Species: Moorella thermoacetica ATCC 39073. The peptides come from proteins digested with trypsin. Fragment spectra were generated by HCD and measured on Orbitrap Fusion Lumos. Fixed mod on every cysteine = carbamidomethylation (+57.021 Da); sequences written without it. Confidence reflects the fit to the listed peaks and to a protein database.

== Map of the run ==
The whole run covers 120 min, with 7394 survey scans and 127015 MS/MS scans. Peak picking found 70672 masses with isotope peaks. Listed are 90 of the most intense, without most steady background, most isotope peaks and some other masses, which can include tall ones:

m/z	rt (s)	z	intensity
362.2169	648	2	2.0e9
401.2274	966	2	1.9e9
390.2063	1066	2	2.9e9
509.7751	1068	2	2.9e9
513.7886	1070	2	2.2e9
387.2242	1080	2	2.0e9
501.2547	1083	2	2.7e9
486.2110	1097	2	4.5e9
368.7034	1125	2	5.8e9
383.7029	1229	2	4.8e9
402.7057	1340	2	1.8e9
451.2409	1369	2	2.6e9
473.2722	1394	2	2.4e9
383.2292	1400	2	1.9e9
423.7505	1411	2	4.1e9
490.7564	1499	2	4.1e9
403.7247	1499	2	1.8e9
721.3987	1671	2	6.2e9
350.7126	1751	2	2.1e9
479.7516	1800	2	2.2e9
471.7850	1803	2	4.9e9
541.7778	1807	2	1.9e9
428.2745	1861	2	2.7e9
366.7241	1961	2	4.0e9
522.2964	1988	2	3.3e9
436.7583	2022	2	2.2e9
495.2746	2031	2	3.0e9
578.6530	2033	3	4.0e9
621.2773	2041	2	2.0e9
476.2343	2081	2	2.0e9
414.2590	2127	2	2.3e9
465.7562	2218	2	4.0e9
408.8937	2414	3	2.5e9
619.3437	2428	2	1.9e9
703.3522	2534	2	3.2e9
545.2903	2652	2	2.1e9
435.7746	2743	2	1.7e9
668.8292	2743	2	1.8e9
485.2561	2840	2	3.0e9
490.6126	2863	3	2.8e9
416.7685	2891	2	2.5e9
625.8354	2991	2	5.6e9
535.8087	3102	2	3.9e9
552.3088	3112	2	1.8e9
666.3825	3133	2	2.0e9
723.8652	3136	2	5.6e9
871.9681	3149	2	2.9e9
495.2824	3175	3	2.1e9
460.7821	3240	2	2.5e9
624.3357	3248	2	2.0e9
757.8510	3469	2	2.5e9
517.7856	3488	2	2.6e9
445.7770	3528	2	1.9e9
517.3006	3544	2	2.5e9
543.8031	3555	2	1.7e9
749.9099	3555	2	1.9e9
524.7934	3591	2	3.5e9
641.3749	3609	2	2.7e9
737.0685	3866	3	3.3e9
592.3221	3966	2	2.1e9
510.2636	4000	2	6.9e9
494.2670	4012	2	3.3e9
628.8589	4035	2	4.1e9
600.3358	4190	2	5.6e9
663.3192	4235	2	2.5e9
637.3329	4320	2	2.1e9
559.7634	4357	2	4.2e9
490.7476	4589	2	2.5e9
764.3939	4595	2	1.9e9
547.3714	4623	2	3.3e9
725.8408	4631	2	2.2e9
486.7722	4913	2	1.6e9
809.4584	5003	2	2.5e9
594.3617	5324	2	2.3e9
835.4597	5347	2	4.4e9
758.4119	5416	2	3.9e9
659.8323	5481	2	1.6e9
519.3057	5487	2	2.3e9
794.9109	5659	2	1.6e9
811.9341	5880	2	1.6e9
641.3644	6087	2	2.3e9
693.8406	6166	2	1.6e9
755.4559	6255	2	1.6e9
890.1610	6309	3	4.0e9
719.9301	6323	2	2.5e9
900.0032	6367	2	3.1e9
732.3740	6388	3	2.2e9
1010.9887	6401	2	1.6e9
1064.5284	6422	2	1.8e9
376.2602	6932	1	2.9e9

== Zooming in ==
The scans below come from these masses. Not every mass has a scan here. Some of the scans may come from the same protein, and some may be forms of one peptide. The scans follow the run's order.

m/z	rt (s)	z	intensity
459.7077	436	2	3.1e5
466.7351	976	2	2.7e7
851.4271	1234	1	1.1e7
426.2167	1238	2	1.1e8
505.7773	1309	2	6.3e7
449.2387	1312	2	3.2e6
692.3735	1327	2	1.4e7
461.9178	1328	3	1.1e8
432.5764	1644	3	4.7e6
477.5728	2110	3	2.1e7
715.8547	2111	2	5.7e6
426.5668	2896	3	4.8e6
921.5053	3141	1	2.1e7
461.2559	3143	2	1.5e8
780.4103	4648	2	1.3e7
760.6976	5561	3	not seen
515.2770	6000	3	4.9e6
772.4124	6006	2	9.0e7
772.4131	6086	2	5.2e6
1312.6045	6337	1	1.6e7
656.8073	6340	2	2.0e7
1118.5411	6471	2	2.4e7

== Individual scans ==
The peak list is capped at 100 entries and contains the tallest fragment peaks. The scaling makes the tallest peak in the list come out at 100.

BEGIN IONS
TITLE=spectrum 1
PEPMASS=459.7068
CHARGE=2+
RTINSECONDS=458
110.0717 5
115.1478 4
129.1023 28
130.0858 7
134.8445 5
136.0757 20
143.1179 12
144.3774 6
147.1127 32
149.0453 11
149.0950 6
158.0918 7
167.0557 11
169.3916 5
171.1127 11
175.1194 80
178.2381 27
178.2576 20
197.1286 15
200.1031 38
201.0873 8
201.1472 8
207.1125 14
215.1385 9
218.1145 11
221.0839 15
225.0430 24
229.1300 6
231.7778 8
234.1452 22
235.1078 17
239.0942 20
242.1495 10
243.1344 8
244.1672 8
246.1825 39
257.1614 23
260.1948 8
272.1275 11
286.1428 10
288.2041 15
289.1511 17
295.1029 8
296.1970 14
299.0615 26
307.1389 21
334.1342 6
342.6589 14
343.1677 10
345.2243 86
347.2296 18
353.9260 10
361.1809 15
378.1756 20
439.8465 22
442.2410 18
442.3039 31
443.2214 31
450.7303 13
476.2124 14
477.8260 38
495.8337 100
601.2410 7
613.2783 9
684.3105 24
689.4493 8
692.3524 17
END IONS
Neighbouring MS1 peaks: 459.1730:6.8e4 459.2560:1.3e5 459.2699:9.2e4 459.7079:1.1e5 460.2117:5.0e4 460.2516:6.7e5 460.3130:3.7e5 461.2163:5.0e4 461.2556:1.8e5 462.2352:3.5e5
Putative peptide: YAAHDGER [99%]
Protein: Glycine--tRNA ligase beta subunit (glyS, Q2RKV5)
Matched peaks:
110.0717  imm(H)
136.0757  imm(Y)
158.0918  y1-NH3
175.1194  y1
207.1125  a2
235.1078  b2
307.1389  y5^2+
342.6589  y6^2+
343.1677  y3-H2O
361.1809  y3
378.1756  y7^2+
476.2124  y4
613.2783  y5
684.3105  y6

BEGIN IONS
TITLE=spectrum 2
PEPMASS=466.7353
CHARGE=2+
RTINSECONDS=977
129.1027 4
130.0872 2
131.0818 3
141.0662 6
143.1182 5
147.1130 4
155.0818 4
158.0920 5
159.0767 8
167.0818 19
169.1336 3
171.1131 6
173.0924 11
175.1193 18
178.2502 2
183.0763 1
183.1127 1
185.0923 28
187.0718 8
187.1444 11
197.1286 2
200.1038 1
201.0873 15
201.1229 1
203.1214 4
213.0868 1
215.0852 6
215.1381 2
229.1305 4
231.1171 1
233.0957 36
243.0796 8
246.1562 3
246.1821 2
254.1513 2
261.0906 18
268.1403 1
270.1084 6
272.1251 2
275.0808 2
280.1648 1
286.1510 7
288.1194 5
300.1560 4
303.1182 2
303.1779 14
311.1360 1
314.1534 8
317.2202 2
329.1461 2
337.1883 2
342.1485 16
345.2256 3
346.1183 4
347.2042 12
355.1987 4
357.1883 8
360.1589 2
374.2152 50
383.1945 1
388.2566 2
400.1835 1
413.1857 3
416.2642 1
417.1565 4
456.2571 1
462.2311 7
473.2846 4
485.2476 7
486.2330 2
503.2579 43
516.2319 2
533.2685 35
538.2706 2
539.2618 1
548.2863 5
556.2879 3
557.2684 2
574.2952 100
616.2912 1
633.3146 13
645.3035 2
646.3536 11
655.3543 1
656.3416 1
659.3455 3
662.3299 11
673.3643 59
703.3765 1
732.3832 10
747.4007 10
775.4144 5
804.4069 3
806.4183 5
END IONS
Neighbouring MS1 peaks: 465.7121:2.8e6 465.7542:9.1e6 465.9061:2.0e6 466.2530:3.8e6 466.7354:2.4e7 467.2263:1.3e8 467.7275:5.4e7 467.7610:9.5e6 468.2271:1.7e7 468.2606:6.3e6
Putative peptide: AEVCQGIR [90%]
Protein: Glycine--tRNA ligase beta subunit (glyS, Q2RKV5)
Matched peaks:
158.0920  y1-NH3
173.0924  a2
175.1193  y1
183.0763  b2-H2O
201.0873  b2
300.1560  b3
345.2256  y3
456.2571  y4-NH3
473.2846  y4
616.2912  y5-NH3
633.3146  y5
732.3832  y6
Probably co-isolated: EMVAEAGAR [z=2] - y2 246.1562, b2 261.0906, y3 303.1779, b3 360.1589, y4 374.2152, y5 503.2579, y6 574.2952, y7 673.3643, y8 804.4069

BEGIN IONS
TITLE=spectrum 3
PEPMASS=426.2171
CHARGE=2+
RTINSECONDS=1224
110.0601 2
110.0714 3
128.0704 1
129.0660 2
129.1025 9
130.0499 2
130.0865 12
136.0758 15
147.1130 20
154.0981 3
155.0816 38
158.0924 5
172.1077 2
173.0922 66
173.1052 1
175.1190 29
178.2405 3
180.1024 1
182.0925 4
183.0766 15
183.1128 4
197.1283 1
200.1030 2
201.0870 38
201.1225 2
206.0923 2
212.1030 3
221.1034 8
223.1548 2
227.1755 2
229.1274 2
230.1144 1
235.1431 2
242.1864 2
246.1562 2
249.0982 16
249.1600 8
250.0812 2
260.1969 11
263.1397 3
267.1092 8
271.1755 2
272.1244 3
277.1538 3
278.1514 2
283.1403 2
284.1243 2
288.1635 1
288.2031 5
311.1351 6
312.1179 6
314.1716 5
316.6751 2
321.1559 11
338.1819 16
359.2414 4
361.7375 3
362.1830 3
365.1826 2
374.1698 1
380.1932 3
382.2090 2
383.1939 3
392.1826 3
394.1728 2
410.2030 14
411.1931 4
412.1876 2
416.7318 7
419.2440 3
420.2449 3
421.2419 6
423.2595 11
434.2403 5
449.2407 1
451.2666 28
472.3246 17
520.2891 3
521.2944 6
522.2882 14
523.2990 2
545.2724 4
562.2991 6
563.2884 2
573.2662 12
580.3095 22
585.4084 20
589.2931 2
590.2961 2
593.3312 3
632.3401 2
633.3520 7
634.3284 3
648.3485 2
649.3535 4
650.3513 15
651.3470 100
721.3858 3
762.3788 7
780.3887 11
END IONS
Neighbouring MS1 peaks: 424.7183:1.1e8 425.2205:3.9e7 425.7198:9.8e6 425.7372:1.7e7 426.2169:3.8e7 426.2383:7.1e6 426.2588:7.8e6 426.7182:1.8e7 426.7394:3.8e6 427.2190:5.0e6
Putative peptide: AEAELYR [99%]
Protein: Glycine--tRNA ligase beta subunit (glyS, Q2RKV5)
Matched peaks:
136.0758  imm(Y)
158.0924  y1-NH3
173.0922  a2
175.1190  y1
183.0766  b2-H2O
201.0870  b2
249.1600  internal-LY-CO
272.1244  b3
277.1538  internal-LY
314.1716  internal-AEL
321.1559  y2-NH3
338.1819  y2
434.2403  y3-NH3
451.2666  y3
562.2991  y4-H2O
563.2884  y4-NH3
580.3095  y4
651.3470  y5
762.3788  y6-H2O
780.3887  y6
Probably co-isolated: EHILLAR [z=2] - y2 246.1562, b2 267.1092, y3 359.2414, b3 380.1932, y4 472.3246, y5 585.4084

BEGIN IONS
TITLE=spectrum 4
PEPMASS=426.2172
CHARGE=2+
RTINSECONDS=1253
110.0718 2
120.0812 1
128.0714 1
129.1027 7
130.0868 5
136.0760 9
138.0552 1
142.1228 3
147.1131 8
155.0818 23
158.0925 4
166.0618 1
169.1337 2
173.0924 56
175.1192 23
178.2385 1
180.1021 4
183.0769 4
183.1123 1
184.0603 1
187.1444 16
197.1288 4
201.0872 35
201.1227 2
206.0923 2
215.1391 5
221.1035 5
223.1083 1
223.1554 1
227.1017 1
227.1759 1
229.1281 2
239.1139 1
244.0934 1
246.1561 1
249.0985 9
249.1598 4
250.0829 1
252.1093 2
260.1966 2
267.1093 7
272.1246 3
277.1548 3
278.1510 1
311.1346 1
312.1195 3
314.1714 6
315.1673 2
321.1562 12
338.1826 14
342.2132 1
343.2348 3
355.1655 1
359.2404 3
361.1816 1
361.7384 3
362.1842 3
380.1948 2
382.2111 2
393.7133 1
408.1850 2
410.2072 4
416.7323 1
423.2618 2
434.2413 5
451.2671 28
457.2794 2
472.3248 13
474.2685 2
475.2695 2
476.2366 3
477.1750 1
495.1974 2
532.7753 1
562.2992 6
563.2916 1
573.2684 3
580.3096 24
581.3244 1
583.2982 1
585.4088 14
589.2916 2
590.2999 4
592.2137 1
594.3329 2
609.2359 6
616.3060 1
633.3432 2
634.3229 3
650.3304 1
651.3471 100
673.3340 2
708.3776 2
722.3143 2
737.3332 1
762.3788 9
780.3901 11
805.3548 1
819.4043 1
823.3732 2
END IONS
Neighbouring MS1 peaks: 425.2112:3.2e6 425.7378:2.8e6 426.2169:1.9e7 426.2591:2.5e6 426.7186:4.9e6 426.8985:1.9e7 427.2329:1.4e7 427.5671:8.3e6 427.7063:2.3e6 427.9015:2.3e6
The same precursor as scan 3 and at about the same time. The peaks in common include that scan's b2, b3, y1, y2, y3, y4, y5 and y6.
Putative peptide: AEAELYR [99%]
Protein: Glycine--tRNA ligase beta subunit (glyS, Q2RKV5)
Matched peaks:
136.0760  imm(Y)
158.0925  y1-NH3
173.0924  a2
175.1192  y1
183.0769  b2-H2O
201.0872  b2
249.1598  internal-LY-CO
272.1246  b3
277.1548  internal-LY
314.1714  internal-AEL
321.1562  y2-NH3
338.1826  y2
434.2413  y3-NH3
451.2671  y3
562.2992  y4-H2O
580.3096  y4
634.3229  y5-NH3
651.3471  y5
762.3788  y6-H2O
780.3901  y6
Probably co-isolated: EHILLAR [z=2] - y2 246.1561, b2 267.1093, y3 359.2404, b3 380.1948, y4 472.3248, y5 585.4088

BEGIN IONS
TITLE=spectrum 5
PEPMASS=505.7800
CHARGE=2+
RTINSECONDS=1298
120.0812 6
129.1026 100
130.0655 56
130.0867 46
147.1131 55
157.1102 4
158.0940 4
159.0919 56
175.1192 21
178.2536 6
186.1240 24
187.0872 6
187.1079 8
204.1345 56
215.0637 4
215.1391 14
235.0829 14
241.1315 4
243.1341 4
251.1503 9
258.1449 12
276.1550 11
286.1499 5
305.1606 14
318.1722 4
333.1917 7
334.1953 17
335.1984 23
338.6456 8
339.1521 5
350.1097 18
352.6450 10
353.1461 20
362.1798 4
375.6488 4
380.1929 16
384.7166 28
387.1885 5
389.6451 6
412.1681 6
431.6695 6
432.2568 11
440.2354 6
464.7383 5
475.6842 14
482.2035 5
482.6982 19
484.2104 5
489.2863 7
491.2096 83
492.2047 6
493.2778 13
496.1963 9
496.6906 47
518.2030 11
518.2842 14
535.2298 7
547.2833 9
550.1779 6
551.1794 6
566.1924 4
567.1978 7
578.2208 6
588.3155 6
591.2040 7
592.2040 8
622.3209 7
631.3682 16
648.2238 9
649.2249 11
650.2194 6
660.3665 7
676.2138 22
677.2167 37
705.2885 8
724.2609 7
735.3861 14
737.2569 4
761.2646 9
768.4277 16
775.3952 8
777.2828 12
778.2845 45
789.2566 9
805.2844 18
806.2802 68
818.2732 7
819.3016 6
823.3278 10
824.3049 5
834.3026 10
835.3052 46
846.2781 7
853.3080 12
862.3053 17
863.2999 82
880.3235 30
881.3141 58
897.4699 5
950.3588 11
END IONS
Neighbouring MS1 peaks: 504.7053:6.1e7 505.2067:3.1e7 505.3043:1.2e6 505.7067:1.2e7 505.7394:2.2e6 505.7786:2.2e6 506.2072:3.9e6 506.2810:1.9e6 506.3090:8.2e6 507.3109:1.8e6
Putative peptide: LEHLLEEK [99%]
Protein: Glycine--tRNA ligase beta subunit (glyS, Q2RKV5)
Matched peaks:
129.1026  y1-H2O
130.0867  y1-NH3
147.1131  y1
215.1391  a2
243.1341  b2
258.1449  y2-H2O
276.1550  y2
362.1798  b3-H2O
380.1929  b3
384.7166  y6^2+
387.1885  y3-H2O
440.2354  y7-H2O^2+
493.2778  b4
518.2842  y4
631.3682  y5
768.4277  y6
897.4699  y7

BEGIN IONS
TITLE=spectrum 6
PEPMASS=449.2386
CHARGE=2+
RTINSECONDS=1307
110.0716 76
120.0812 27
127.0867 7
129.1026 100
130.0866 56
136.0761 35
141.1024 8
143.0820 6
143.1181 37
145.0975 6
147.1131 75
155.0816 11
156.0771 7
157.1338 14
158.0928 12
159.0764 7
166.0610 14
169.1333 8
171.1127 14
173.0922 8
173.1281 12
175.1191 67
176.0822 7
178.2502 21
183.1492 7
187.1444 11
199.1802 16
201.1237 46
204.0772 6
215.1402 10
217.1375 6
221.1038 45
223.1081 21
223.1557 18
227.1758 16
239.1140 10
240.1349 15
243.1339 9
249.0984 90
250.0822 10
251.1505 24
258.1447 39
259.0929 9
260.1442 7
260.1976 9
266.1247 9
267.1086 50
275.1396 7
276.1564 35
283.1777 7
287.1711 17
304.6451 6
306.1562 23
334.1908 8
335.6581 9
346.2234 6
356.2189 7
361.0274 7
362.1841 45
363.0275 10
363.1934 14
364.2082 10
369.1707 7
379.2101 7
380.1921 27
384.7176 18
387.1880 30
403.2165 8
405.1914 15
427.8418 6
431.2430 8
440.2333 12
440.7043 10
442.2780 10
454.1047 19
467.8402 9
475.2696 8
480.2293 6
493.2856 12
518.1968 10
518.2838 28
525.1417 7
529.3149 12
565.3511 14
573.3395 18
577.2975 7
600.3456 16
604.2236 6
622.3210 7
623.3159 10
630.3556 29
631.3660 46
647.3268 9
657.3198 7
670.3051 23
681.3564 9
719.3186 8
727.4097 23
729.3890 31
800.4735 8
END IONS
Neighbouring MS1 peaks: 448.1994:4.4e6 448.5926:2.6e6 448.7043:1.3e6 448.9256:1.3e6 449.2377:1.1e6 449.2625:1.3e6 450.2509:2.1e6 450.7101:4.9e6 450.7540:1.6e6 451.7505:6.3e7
Relative to scan 5, the neutral mass is about 113.08 Da lighter. Shared peaks include that scan's y1, y2, y4, y5 and y6^2+. Shifted by that mass: scan 5's b3 to 267.1086 (b2 here), b4 to 380.1921 (b3 here).
Putative peptide: EHLLEEK [99%]
Protein: Glycine--tRNA ligase beta subunit (glyS, Q2RKV5)
Matched peaks:
110.0716  imm(H)
129.1026  y1-H2O
130.0866  y1-NH3
147.1131  y1
239.1140  a2
249.0984  b2-H2O
258.1447  y2-H2O
267.1086  b2
276.1564  y2
356.2189  internal-LLE
362.1841  b3-H2O
380.1921  b3
384.7176  y6^2+
387.1880  y3-H2O
440.2333  parent-H2O^2+
475.2696  b4-H2O
518.2838  y4
622.3210  b5
631.3660  y5

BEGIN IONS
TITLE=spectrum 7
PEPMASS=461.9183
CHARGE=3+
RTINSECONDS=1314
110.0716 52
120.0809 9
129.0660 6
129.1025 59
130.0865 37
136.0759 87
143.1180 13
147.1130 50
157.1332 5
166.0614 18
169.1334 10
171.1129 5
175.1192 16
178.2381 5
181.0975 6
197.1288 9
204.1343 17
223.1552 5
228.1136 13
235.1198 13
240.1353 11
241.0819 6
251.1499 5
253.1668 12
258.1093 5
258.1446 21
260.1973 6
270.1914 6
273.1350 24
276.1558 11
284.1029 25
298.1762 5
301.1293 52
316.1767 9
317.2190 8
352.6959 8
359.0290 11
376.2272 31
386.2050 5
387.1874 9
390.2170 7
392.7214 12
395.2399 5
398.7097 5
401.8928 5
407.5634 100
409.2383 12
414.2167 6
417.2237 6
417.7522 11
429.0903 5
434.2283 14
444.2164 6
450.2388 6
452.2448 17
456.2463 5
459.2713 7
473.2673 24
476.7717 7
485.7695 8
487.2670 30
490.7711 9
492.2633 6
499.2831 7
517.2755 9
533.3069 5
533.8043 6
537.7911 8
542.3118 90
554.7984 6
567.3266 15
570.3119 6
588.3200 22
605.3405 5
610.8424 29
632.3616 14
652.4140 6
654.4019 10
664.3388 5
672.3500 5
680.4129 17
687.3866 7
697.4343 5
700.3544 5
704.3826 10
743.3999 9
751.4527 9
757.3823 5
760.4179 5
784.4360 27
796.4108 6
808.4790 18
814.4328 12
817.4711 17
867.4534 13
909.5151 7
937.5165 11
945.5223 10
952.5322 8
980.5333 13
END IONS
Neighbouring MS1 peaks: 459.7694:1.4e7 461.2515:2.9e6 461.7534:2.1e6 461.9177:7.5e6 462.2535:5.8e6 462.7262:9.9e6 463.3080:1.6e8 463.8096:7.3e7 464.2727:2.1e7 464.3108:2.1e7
Putative peptide: YHLRPEALQEK [99%]
Protein: Glycine--tRNA ligase beta subunit (glyS, Q2RKV5)
Matched peaks:
110.0716  imm(H)
129.1025  y1-H2O
130.0865  y1-NH3
136.0759  imm(Y)
147.1130  y1
223.1552  internal-HL-CO
251.1499  internal-HL
258.1093  internal-QE
258.1446  y2-H2O
270.1914  internal-LR
273.1350  a2
276.1558  y2
301.1293  b2
386.2050  y3-H2O
387.1874  y3-NH3
398.7097  b6^2+
407.5634  y10^3+
414.2167  b3
434.2283  b7^2+
456.2463  parent-NH3^3+
485.7695  y8^2+
490.7711  b8^2+
499.2831  y4-H2O
533.3069  y9-H2O^2+
533.8043  y9-NH3^2+
542.3118  y9^2+
554.7984  b9^2+
570.3119  b4
610.8424  y10^2+
700.3544  y6-NH3
796.4108  b6
814.4328  y7
867.4534  b7
952.5322  a8
980.5333  b8

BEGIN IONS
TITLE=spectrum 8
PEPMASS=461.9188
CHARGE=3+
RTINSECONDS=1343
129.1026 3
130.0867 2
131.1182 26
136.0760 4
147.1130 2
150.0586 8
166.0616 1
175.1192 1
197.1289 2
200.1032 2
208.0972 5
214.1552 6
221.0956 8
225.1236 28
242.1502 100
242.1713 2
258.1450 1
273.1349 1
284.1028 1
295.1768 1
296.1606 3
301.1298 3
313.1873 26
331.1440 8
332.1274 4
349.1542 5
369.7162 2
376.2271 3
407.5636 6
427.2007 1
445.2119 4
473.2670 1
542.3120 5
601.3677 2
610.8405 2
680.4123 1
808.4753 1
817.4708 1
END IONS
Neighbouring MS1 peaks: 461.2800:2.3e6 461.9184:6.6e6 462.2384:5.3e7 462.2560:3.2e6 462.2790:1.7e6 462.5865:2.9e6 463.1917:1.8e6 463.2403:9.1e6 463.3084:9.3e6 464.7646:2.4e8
The same precursor as scan 7 and at about the same time. The peaks in common include that scan's b2, y1, y9^2+, y10^2+ and y10^3+.
Putative peptide: YHLRPEALQEK [90%]
Protein: Glycine--tRNA ligase beta subunit (glyS, Q2RKV5)
Matched peaks:
129.1026  y1-H2O
130.0867  y1-NH3
136.0760  imm(Y)
147.1130  y1
258.1450  y2-H2O
273.1349  a2
301.1298  b2
407.5636  y10^3+
542.3120  y9^2+
610.8405  y10^2+

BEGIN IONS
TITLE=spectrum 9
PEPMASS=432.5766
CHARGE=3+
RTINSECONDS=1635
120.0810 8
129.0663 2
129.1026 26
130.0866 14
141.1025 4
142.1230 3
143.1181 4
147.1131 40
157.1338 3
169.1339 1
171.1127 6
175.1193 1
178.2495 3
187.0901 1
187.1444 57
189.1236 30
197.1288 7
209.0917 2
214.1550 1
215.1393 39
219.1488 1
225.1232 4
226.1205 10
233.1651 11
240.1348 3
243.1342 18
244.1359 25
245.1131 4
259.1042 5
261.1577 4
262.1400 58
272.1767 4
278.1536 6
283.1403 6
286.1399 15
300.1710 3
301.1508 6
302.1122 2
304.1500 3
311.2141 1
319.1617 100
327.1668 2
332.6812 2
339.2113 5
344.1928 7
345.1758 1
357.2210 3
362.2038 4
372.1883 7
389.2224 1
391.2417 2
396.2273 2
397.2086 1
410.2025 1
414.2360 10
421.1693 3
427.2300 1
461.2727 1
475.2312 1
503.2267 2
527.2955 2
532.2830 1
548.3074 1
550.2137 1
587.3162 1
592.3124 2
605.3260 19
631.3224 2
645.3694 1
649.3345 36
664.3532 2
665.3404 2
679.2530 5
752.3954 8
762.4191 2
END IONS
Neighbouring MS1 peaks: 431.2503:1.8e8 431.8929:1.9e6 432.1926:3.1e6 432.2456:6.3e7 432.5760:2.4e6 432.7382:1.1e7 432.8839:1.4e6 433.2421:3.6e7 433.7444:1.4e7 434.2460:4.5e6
Putative peptide: no peptide assigned

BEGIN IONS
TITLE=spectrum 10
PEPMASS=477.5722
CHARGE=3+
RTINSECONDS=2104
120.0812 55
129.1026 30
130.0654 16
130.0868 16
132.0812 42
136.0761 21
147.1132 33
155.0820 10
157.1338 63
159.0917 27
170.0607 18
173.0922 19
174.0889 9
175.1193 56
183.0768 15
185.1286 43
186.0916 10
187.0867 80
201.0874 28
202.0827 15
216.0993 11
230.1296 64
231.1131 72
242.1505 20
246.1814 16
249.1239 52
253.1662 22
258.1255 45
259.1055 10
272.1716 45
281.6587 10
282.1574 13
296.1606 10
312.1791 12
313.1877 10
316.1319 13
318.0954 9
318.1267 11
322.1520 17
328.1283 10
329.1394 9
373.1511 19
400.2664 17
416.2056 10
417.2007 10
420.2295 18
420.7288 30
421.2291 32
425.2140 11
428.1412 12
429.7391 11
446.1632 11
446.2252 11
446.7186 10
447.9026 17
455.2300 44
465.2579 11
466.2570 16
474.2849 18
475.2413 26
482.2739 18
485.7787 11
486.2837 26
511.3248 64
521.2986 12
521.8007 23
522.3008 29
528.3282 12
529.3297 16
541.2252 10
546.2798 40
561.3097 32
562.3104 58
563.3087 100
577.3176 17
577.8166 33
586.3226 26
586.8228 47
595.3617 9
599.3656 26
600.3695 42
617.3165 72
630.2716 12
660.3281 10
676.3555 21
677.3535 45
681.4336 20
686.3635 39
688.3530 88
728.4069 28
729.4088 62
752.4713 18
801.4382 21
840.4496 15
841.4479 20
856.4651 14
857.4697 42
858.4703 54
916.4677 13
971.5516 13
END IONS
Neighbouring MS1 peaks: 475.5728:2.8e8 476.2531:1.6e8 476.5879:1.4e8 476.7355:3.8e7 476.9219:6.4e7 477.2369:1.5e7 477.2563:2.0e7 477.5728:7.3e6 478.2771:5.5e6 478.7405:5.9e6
Putative peptide: LAAGSDDLAAAYHR [99%]
Protein: Glycine--tRNA ligase beta subunit (glyS, Q2RKV5)
Matched peaks:
136.0761  imm(Y)
157.1338  a2
175.1193  y1
185.1286  b2
312.1791  y2
313.1877  b4
475.2413  y3
546.2798  y4
617.3165  y5
630.2716  b7
688.3530  y6
801.4382  y7
916.4677  y8

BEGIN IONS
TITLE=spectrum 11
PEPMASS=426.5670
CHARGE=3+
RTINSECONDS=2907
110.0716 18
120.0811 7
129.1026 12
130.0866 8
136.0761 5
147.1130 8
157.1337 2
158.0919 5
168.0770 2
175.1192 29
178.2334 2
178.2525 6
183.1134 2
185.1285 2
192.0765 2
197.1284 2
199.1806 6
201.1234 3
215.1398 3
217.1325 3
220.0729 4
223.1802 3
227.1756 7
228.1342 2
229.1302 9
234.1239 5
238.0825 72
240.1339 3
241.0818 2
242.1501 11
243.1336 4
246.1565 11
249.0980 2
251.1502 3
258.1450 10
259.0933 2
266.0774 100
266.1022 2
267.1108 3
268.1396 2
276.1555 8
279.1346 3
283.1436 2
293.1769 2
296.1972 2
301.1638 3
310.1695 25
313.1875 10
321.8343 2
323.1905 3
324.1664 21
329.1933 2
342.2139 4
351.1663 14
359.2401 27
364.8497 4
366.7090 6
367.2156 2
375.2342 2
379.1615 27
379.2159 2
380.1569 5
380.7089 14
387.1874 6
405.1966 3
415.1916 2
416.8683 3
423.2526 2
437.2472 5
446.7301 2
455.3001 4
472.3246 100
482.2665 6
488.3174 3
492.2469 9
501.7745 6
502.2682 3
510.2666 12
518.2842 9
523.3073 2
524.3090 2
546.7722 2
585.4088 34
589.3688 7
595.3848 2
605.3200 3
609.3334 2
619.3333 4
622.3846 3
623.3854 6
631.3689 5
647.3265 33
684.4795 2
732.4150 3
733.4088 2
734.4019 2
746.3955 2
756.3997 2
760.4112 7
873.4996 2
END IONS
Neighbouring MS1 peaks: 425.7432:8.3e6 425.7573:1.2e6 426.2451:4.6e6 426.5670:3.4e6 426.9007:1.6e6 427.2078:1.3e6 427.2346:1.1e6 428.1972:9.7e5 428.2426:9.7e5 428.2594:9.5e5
Relative to scan 5, this peptide measures about 267.13 Da heavier. Shared peaks include scan 5's y1, y2, y4 and y5. Moved by the same mass: scan 5's b2 to 510.2666 (b4 here), b3 to 647.3265 (b5 here), b4 to 760.4112 (b6 here).
Putative peptide: (-17.03)-QRLEHLLEEK [99%]
Protein: Glycine--tRNA ligase beta subunit (glyS, Q2RKV5)
Matched peaks:
110.0716  imm(H)
129.1026  y1-H2O
130.0866  y1-NH3
147.1130  y1
258.1450  y2-H2O
268.1396  b2
276.1555  y2
324.1664  b5^2+
380.7089  b6^2+
387.1874  y3-H2O
405.1966  y3
437.2472  b7^2+
501.7745  b8^2+
510.2666  b4
518.2842  y4
619.3333  a5
631.3689  y5
647.3265  b5
732.4150  a6
760.4112  b6
873.4996  b7

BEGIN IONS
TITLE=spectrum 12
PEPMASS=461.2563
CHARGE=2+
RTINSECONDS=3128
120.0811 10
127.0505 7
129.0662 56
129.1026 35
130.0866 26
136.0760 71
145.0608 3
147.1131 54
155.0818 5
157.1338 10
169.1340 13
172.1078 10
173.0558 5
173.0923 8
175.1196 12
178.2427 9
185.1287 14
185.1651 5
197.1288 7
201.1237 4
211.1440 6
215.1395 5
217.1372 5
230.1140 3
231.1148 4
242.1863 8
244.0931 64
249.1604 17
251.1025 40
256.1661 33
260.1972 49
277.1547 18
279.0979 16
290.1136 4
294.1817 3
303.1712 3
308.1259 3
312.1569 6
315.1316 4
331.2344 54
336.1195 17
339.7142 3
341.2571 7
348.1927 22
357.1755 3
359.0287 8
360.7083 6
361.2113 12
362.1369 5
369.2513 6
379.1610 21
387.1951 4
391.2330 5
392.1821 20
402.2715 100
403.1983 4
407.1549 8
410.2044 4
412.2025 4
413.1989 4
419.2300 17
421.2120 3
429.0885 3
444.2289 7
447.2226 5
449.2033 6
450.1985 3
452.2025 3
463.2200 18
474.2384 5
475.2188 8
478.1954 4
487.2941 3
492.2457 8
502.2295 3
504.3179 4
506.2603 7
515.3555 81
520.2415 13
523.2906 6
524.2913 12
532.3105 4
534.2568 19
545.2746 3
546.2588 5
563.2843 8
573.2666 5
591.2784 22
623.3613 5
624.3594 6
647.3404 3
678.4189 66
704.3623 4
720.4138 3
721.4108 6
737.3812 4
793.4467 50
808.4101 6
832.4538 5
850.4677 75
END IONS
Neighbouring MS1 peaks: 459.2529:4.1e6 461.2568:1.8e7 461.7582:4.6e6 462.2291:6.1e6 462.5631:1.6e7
Putative peptide: AGDYLAALK [99%]
Protein: Glycine--tRNA ligase beta subunit (glyS, Q2RKV5)
Matched peaks:
129.0662  b2
129.1026  y1-H2O
130.0866  y1-NH3
136.0760  imm(Y)
145.0608  internal-GD-CO
147.1131  y1
157.1338  internal-LA-CO
173.0558  internal-GD
185.1287  internal-LA
242.1863  y2-H2O
244.0931  b3
249.1604  internal-YL-CO
251.1025  internal-DY-CO
256.1661  internal-LAA
260.1972  y2
277.1547  internal-YL
279.0979  internal-DY
331.2344  y3
336.1195  internal-GDY
339.7142  y6^2+
348.1927  internal-YLA
369.2513  internal-LAAL
379.1610  a4
392.1821  internal-DYL
402.2715  y4
407.1549  b4
419.2300  internal-YLAA
449.2033  internal-GDYL
463.2200  internal-DYLA
492.2457  a5
502.2295  b5-H2O
515.3555  y5
520.2415  b5
563.2843  a6
573.2666  b6-H2O
591.2784  b6
678.4189  y6
793.4467  y7
832.4538  y8-H2O
850.4677  y8

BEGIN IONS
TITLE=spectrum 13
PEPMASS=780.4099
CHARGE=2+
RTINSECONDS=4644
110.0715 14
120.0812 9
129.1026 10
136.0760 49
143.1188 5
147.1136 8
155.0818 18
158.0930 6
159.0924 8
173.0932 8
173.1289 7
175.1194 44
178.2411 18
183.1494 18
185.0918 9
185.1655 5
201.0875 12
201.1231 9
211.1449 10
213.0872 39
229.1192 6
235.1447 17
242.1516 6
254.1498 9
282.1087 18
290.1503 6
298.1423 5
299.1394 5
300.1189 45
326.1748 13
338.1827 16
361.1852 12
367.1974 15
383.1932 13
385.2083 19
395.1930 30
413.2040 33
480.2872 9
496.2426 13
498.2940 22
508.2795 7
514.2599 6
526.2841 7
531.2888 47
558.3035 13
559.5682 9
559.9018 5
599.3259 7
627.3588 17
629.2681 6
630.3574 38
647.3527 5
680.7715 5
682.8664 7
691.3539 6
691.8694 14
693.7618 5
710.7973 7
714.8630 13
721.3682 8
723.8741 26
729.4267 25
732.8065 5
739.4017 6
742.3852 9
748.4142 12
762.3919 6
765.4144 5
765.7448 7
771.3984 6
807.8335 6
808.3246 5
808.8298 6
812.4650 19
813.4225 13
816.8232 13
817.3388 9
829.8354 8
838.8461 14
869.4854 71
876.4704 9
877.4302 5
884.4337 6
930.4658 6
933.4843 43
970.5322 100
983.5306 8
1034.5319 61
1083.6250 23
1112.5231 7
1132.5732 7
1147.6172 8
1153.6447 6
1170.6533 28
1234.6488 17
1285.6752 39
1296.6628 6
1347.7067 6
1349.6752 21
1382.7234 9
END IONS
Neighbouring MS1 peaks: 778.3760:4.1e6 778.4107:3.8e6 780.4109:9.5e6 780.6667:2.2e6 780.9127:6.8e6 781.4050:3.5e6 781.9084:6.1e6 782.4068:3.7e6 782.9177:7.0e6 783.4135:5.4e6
Putative peptide: LPDSLTGM(+15.99)VVGLADR [99%]
Protein: Glycine--tRNA ligase beta subunit (glyS, Q2RKV5)
Matched peaks:
158.0930  y1-NH3
175.1194  y1
183.1494  a2
211.1449  b2
242.1516  internal-GLA
282.1087  internal-PDS-H2O
290.1503  y2
300.1189  internal-PDS
326.1748  b3
361.1852  y3
385.2083  a4
395.1930  b4-H2O
413.2040  b4
498.2940  a5
508.2795  b5-H2O
514.2599  y5-NH3
526.2841  b5
531.2888  y5
630.3574  y6
691.8694  y14-CH4SO^2+
714.8630  y14-H2O^2+
723.8741  y14^2+
729.4267  y7
748.4142  parent-CH4SO^2+
771.3984  parent-H2O^2+
812.4650  y8-CH4SO
869.4854  y9-CH4SO
876.4704  y8
930.4658  b9
933.4843  y9
970.5322  y10-CH4SO
1034.5319  y10
1083.6250  y11-CH4SO
1147.6172  y11
1170.6533  y12-CH4SO
1234.6488  y12
1285.6752  y13-CH4SO
1349.6752  y13
1382.7234  y14-CH4SO

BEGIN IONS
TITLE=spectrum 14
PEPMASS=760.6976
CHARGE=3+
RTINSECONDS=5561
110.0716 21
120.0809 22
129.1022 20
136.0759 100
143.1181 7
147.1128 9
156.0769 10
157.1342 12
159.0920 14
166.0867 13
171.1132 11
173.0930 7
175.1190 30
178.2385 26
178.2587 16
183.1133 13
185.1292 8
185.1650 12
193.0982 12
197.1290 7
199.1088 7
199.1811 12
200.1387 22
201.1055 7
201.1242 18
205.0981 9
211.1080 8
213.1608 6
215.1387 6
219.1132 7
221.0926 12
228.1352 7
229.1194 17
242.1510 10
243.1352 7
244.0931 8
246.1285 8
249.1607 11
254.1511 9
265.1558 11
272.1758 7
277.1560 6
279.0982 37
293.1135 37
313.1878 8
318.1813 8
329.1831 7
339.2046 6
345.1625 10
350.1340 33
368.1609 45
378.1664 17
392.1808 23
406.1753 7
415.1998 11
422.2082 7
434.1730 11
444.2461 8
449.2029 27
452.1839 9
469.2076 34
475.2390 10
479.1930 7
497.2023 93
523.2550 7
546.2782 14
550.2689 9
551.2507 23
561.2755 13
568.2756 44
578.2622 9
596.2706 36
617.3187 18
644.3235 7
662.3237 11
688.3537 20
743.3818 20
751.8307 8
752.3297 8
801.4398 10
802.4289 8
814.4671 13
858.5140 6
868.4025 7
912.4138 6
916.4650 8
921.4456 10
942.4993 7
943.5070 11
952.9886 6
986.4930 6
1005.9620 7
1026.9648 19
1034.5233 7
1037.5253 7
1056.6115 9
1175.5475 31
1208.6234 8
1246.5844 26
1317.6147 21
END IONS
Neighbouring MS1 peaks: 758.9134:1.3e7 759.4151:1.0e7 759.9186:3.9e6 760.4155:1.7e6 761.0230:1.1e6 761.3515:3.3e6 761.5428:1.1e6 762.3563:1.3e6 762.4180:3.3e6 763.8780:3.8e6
Relative to scan 10, the neutral mass is about 849.38 Da heavier. The peaks in common include scan 10's y1, y3, y4, y5, y6, y7 and y8.
Putative peptide: YDVIQACLAAGSDDLAAAYHR [99%]
Protein: Glycine--tRNA ligase beta subunit (glyS, Q2RKV5)
Matched peaks:
110.0716  imm(H)
136.0759  imm(Y)
175.1190  y1
279.0982  b2
313.1878  internal-IQA
345.1625  internal-ACL
378.1664  b3
475.2390  y3
546.2782  y4
551.2507  y10-NH3^2+
617.3187  y5
688.3537  y6
801.4398  y7
916.4650  y8
1175.5475  y11
1246.5844  y12
1317.6147  y13

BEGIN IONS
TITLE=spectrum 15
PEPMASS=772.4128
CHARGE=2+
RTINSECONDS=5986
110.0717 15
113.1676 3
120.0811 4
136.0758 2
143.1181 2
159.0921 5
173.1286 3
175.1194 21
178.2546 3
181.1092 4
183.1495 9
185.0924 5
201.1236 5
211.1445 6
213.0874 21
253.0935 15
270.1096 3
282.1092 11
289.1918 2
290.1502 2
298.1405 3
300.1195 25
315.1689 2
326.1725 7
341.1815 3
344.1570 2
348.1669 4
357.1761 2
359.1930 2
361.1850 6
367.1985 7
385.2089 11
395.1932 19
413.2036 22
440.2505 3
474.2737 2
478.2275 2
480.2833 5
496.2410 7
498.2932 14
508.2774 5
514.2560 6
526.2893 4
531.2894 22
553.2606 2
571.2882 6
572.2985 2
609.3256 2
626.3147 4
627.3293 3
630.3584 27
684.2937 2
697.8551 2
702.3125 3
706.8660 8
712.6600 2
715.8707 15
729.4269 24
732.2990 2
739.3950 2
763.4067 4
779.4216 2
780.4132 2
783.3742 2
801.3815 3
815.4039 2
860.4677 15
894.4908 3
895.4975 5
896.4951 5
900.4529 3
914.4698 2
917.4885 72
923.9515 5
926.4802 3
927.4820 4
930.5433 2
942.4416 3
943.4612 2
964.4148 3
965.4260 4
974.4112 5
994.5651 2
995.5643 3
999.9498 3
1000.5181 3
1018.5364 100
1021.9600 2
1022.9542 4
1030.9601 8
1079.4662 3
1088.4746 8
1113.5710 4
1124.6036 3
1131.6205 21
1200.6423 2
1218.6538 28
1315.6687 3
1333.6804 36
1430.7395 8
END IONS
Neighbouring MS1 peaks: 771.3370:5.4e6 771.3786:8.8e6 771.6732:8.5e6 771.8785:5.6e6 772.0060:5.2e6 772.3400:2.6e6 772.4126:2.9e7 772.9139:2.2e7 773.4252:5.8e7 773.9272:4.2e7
Relative to scan 13, this peptide measures about 15.99 Da lighter. Recurring here: that scan's b4, b5, y1, y2, y3, y5, y6 and y7. Shifted by that mass: that scan's b9 to 914.4698, y8 to 860.4677, y9 to 917.4885, y10 to 1018.5364, y11 to 1131.6205.
Putative peptide: LPDSLTGMVVGLADR [99%]
Protein: Glycine--tRNA ligase beta subunit (glyS, Q2RKV5)
Matched peaks:
173.1286  internal-SL-CO
175.1194  y1
183.1495  a2
185.0924  internal-PD-CO
201.1236  internal-SL
211.1445  b2
213.0874  internal-PD
282.1092  internal-PDS-H2O
290.1502  y2
300.1195  internal-PDS
326.1725  b3
344.1570  y3-NH3
357.1761  internal-GLAD
359.1930  internal-SLTG
361.1850  y3
385.2089  a4
395.1932  b4-H2O
413.2036  b4
498.2932  a5
508.2774  b5-H2O
514.2560  internal-PDSLT
526.2893  b5
531.2894  y5
609.3256  b6-H2O
630.3584  y6
706.8660  y14-H2O^2+
715.8707  y14^2+
729.4269  y7
763.4067  parent-H2O^2+
815.4039  b8
860.4677  y8
914.4698  b9
917.4885  y9
1000.5181  y10-H2O
1018.5364  y10
1131.6205  y11
1200.6423  y12-H2O
1218.6538  y12
1315.6687  y13-H2O
1333.6804  y13
1430.7395  y14

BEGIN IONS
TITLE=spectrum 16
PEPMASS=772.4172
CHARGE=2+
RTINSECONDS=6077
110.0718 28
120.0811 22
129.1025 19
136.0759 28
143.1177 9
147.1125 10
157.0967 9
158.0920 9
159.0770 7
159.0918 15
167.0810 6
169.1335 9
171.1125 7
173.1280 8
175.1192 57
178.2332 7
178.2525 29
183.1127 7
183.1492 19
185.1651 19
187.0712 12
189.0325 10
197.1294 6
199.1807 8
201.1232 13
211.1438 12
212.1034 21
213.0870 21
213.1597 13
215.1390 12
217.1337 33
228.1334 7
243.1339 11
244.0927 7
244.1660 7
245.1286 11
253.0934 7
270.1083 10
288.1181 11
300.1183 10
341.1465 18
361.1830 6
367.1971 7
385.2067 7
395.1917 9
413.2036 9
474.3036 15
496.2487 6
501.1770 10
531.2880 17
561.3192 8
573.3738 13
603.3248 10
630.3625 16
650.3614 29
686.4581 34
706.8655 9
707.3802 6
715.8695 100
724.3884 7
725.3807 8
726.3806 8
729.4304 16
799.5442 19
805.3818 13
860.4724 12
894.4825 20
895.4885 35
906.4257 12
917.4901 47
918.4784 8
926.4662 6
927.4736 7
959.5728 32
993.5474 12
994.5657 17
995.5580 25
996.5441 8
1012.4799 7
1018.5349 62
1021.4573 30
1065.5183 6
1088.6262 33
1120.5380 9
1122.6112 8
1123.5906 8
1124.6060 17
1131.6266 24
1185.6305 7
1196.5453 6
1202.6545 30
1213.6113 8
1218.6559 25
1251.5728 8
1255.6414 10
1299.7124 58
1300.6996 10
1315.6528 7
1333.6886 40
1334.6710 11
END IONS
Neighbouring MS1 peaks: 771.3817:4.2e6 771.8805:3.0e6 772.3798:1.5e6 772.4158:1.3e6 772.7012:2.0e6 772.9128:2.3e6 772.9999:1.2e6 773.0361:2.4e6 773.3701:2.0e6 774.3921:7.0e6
The same precursor as scan 15, but 2 min later. Recurring here: scan 15's y7, y8, y9, y10, y11, y12, y13 and y14^2+.
Putative peptide: LPDSLTGMVVGLADR [90%]
Protein: Glycine--tRNA ligase beta subunit (glyS, Q2RKV5)
Matched peaks:
158.0920  y1-NH3
175.1192  y1
183.1492  a2
211.1438  b2
300.1183  internal-PDS
361.1830  y3
385.2067  a4
395.1917  b4-H2O
413.2036  b4
531.2880  y5
630.3625  y6
706.8655  y14-H2O^2+
715.8695  y14^2+
729.4304  y7
860.4724  y8
917.4901  y9
1018.5349  y10
1131.6266  y11
1218.6559  y12
1315.6528  y13-H2O
1333.6886  y13

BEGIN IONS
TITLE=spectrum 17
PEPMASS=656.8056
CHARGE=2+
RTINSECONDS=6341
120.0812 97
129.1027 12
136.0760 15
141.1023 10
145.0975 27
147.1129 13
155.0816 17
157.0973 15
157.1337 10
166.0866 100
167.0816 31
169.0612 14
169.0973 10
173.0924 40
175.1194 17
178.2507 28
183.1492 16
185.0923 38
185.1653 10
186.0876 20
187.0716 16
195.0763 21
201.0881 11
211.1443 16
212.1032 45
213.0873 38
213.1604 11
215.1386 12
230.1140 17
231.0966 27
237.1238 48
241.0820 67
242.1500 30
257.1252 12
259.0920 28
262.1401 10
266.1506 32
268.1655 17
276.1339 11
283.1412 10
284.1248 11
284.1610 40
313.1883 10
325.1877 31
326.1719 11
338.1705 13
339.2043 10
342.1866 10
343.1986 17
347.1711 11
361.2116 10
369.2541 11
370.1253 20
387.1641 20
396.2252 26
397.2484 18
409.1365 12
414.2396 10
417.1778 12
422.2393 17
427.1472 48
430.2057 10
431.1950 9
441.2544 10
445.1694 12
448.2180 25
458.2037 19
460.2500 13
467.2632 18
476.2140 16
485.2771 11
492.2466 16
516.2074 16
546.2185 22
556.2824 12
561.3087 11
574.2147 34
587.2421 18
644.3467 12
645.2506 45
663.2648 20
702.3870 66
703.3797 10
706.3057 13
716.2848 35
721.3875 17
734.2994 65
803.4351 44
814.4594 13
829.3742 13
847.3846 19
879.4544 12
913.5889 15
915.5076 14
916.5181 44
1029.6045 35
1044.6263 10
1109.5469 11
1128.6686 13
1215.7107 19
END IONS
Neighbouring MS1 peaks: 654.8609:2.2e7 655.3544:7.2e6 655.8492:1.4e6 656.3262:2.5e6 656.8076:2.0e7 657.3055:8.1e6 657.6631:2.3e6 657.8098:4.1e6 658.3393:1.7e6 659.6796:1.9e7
Putative peptide: EEEGFAALQTAF [99%]
Protein: Glycine--tRNA ligase beta subunit (glyS, Q2RKV5)
Matched peaks:
120.0812  imm(F)
166.0866  y1
231.0966  a2
237.1238  y2
241.0820  b2-H2O
259.0920  b2
276.1339  internal-GFA
313.1883  internal-ALQ
325.1877  internal-LQT-H2O
338.1705  y3
343.1986  internal-LQT
347.1711  internal-GFAA
370.1253  b3-H2O
427.1472  b4-H2O
448.2180  y4-H2O
561.3087  y5-H2O
574.2147  b5-H2O
645.2506  b6-H2O
663.2648  b6
703.3797  y7-H2O
706.3057  a7
716.2848  b7-H2O
721.3875  y7
734.2994  b7
829.3742  b8-H2O
847.3846  b8

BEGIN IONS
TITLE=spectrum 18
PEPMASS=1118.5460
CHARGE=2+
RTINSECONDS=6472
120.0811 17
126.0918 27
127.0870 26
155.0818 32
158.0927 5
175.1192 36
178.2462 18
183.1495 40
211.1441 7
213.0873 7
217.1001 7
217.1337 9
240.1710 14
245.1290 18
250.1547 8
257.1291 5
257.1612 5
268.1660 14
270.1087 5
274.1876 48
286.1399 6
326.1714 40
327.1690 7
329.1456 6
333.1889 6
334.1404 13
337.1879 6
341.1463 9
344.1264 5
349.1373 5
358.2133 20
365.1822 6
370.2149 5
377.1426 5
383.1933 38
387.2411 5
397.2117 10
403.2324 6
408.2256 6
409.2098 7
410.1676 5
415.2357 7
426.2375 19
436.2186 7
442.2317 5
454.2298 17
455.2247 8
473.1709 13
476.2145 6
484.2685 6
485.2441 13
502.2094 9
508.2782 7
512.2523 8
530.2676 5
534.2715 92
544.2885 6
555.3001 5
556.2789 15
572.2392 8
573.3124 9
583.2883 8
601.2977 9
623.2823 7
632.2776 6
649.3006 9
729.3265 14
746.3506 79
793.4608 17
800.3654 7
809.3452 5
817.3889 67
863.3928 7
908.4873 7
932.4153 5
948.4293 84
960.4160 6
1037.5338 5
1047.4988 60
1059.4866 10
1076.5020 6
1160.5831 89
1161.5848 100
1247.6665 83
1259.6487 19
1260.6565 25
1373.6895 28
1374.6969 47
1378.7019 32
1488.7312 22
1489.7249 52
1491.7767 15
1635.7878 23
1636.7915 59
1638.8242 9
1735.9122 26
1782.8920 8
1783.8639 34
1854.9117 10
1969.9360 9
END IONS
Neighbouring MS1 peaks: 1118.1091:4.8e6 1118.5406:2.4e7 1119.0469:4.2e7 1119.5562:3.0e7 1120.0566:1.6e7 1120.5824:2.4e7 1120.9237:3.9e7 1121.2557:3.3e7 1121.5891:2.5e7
Putative peptide: GPIDAFFDNVLVMAPDMEVR [99%]
Protein: Glycine--tRNA ligase beta subunit (glyS, Q2RKV5)
Matched peaks:
120.0811  imm(F)
127.0870  a2
155.0818  b2
158.0927  y1-NH3
175.1192  y1
183.1495  internal-PI-CO
211.1441  internal-PI
213.0873  internal-PD
240.1710  a3
250.1547  b3-H2O
257.1612  y2-NH3
268.1660  b3
274.1876  y2
326.1714  internal-PID
329.1456  internal-DNV
334.1404  internal-DAF
344.1264  internal-PDM
365.1822  b4-H2O
383.1933  b4
397.2117  internal-PIDA
403.2324  y3
415.2357  internal-LVMA
426.2375  a5
436.2186  b5-H2O
442.2317  internal-DNVL
454.2298  b5
473.1709  internal-PDME
476.2145  internal-FDNV
534.2715  y4
572.2392  internal-PDMEV
583.2883  b6-H2O
601.2977  b6
632.2776  y5-NH3
649.3006  y5
729.3265  y6-NH3
746.3506  y6
800.3654  y7-NH3
817.3889  y7
863.3928  b8
948.4293  y8
960.4160  b9-NH3
1047.4988  y9
1059.4866  b10-NH3
1076.5020  b10
1160.5831  y10
1161.5848  y10 iso1
1259.6487  y11
1260.6565  y11 iso1
1373.6895  y12
1488.7312  y13
1635.7878  y14

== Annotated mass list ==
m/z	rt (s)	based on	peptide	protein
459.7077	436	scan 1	YAAHDGER	glyS
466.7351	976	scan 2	AEVCQGIR	glyS
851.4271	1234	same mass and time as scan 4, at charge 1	AEAELYR	glyS
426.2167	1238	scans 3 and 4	AEAELYR	glyS
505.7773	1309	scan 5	LEHLLEEK	glyS
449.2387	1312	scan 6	EHLLEEK	glyS
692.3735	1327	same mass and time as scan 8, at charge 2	YHLRPEALQEK	glyS
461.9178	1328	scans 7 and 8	YHLRPEALQEK	glyS
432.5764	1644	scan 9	no label	-
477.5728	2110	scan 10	LAAGSDDLAAAYHR	glyS
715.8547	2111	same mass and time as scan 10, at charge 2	LAAGSDDLAAAYHR	glyS
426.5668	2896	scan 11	(-17.03)-QRLEHLLEEK	glyS
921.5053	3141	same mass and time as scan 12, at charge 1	AGDYLAALK	glyS
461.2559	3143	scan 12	AGDYLAALK	glyS
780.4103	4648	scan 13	LPDSLTGM(+15.99)VVGLADR	glyS
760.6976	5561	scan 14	YDVIQACLAAGSDDLAAAYHR	glyS
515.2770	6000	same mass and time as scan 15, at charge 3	LPDSLTGMVVGLADR	glyS
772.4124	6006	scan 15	LPDSLTGMVVGLADR	glyS
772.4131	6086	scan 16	LPDSLTGMVVGLADR	glyS
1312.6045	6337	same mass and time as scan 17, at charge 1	EEEGFAALQTAF	glyS
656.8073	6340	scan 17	EEEGFAALQTAF	glyS
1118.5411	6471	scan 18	GPIDAFFDNVLVMAPDMEVR	glyS

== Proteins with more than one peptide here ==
- Scans 1, 2, 3, 4, 5, 6, 7, 8, 10, 11, 12, 13, 14, 15, 16, 17 and 18: 13 peptides of Glycine--tRNA ligase beta subunit (glyS, Q2RKV5). These scans cover residues 417-432, 444-458, 536-545, 549-569, 578-589, 603-620, 635-643 and 650-669 of its 694 residues.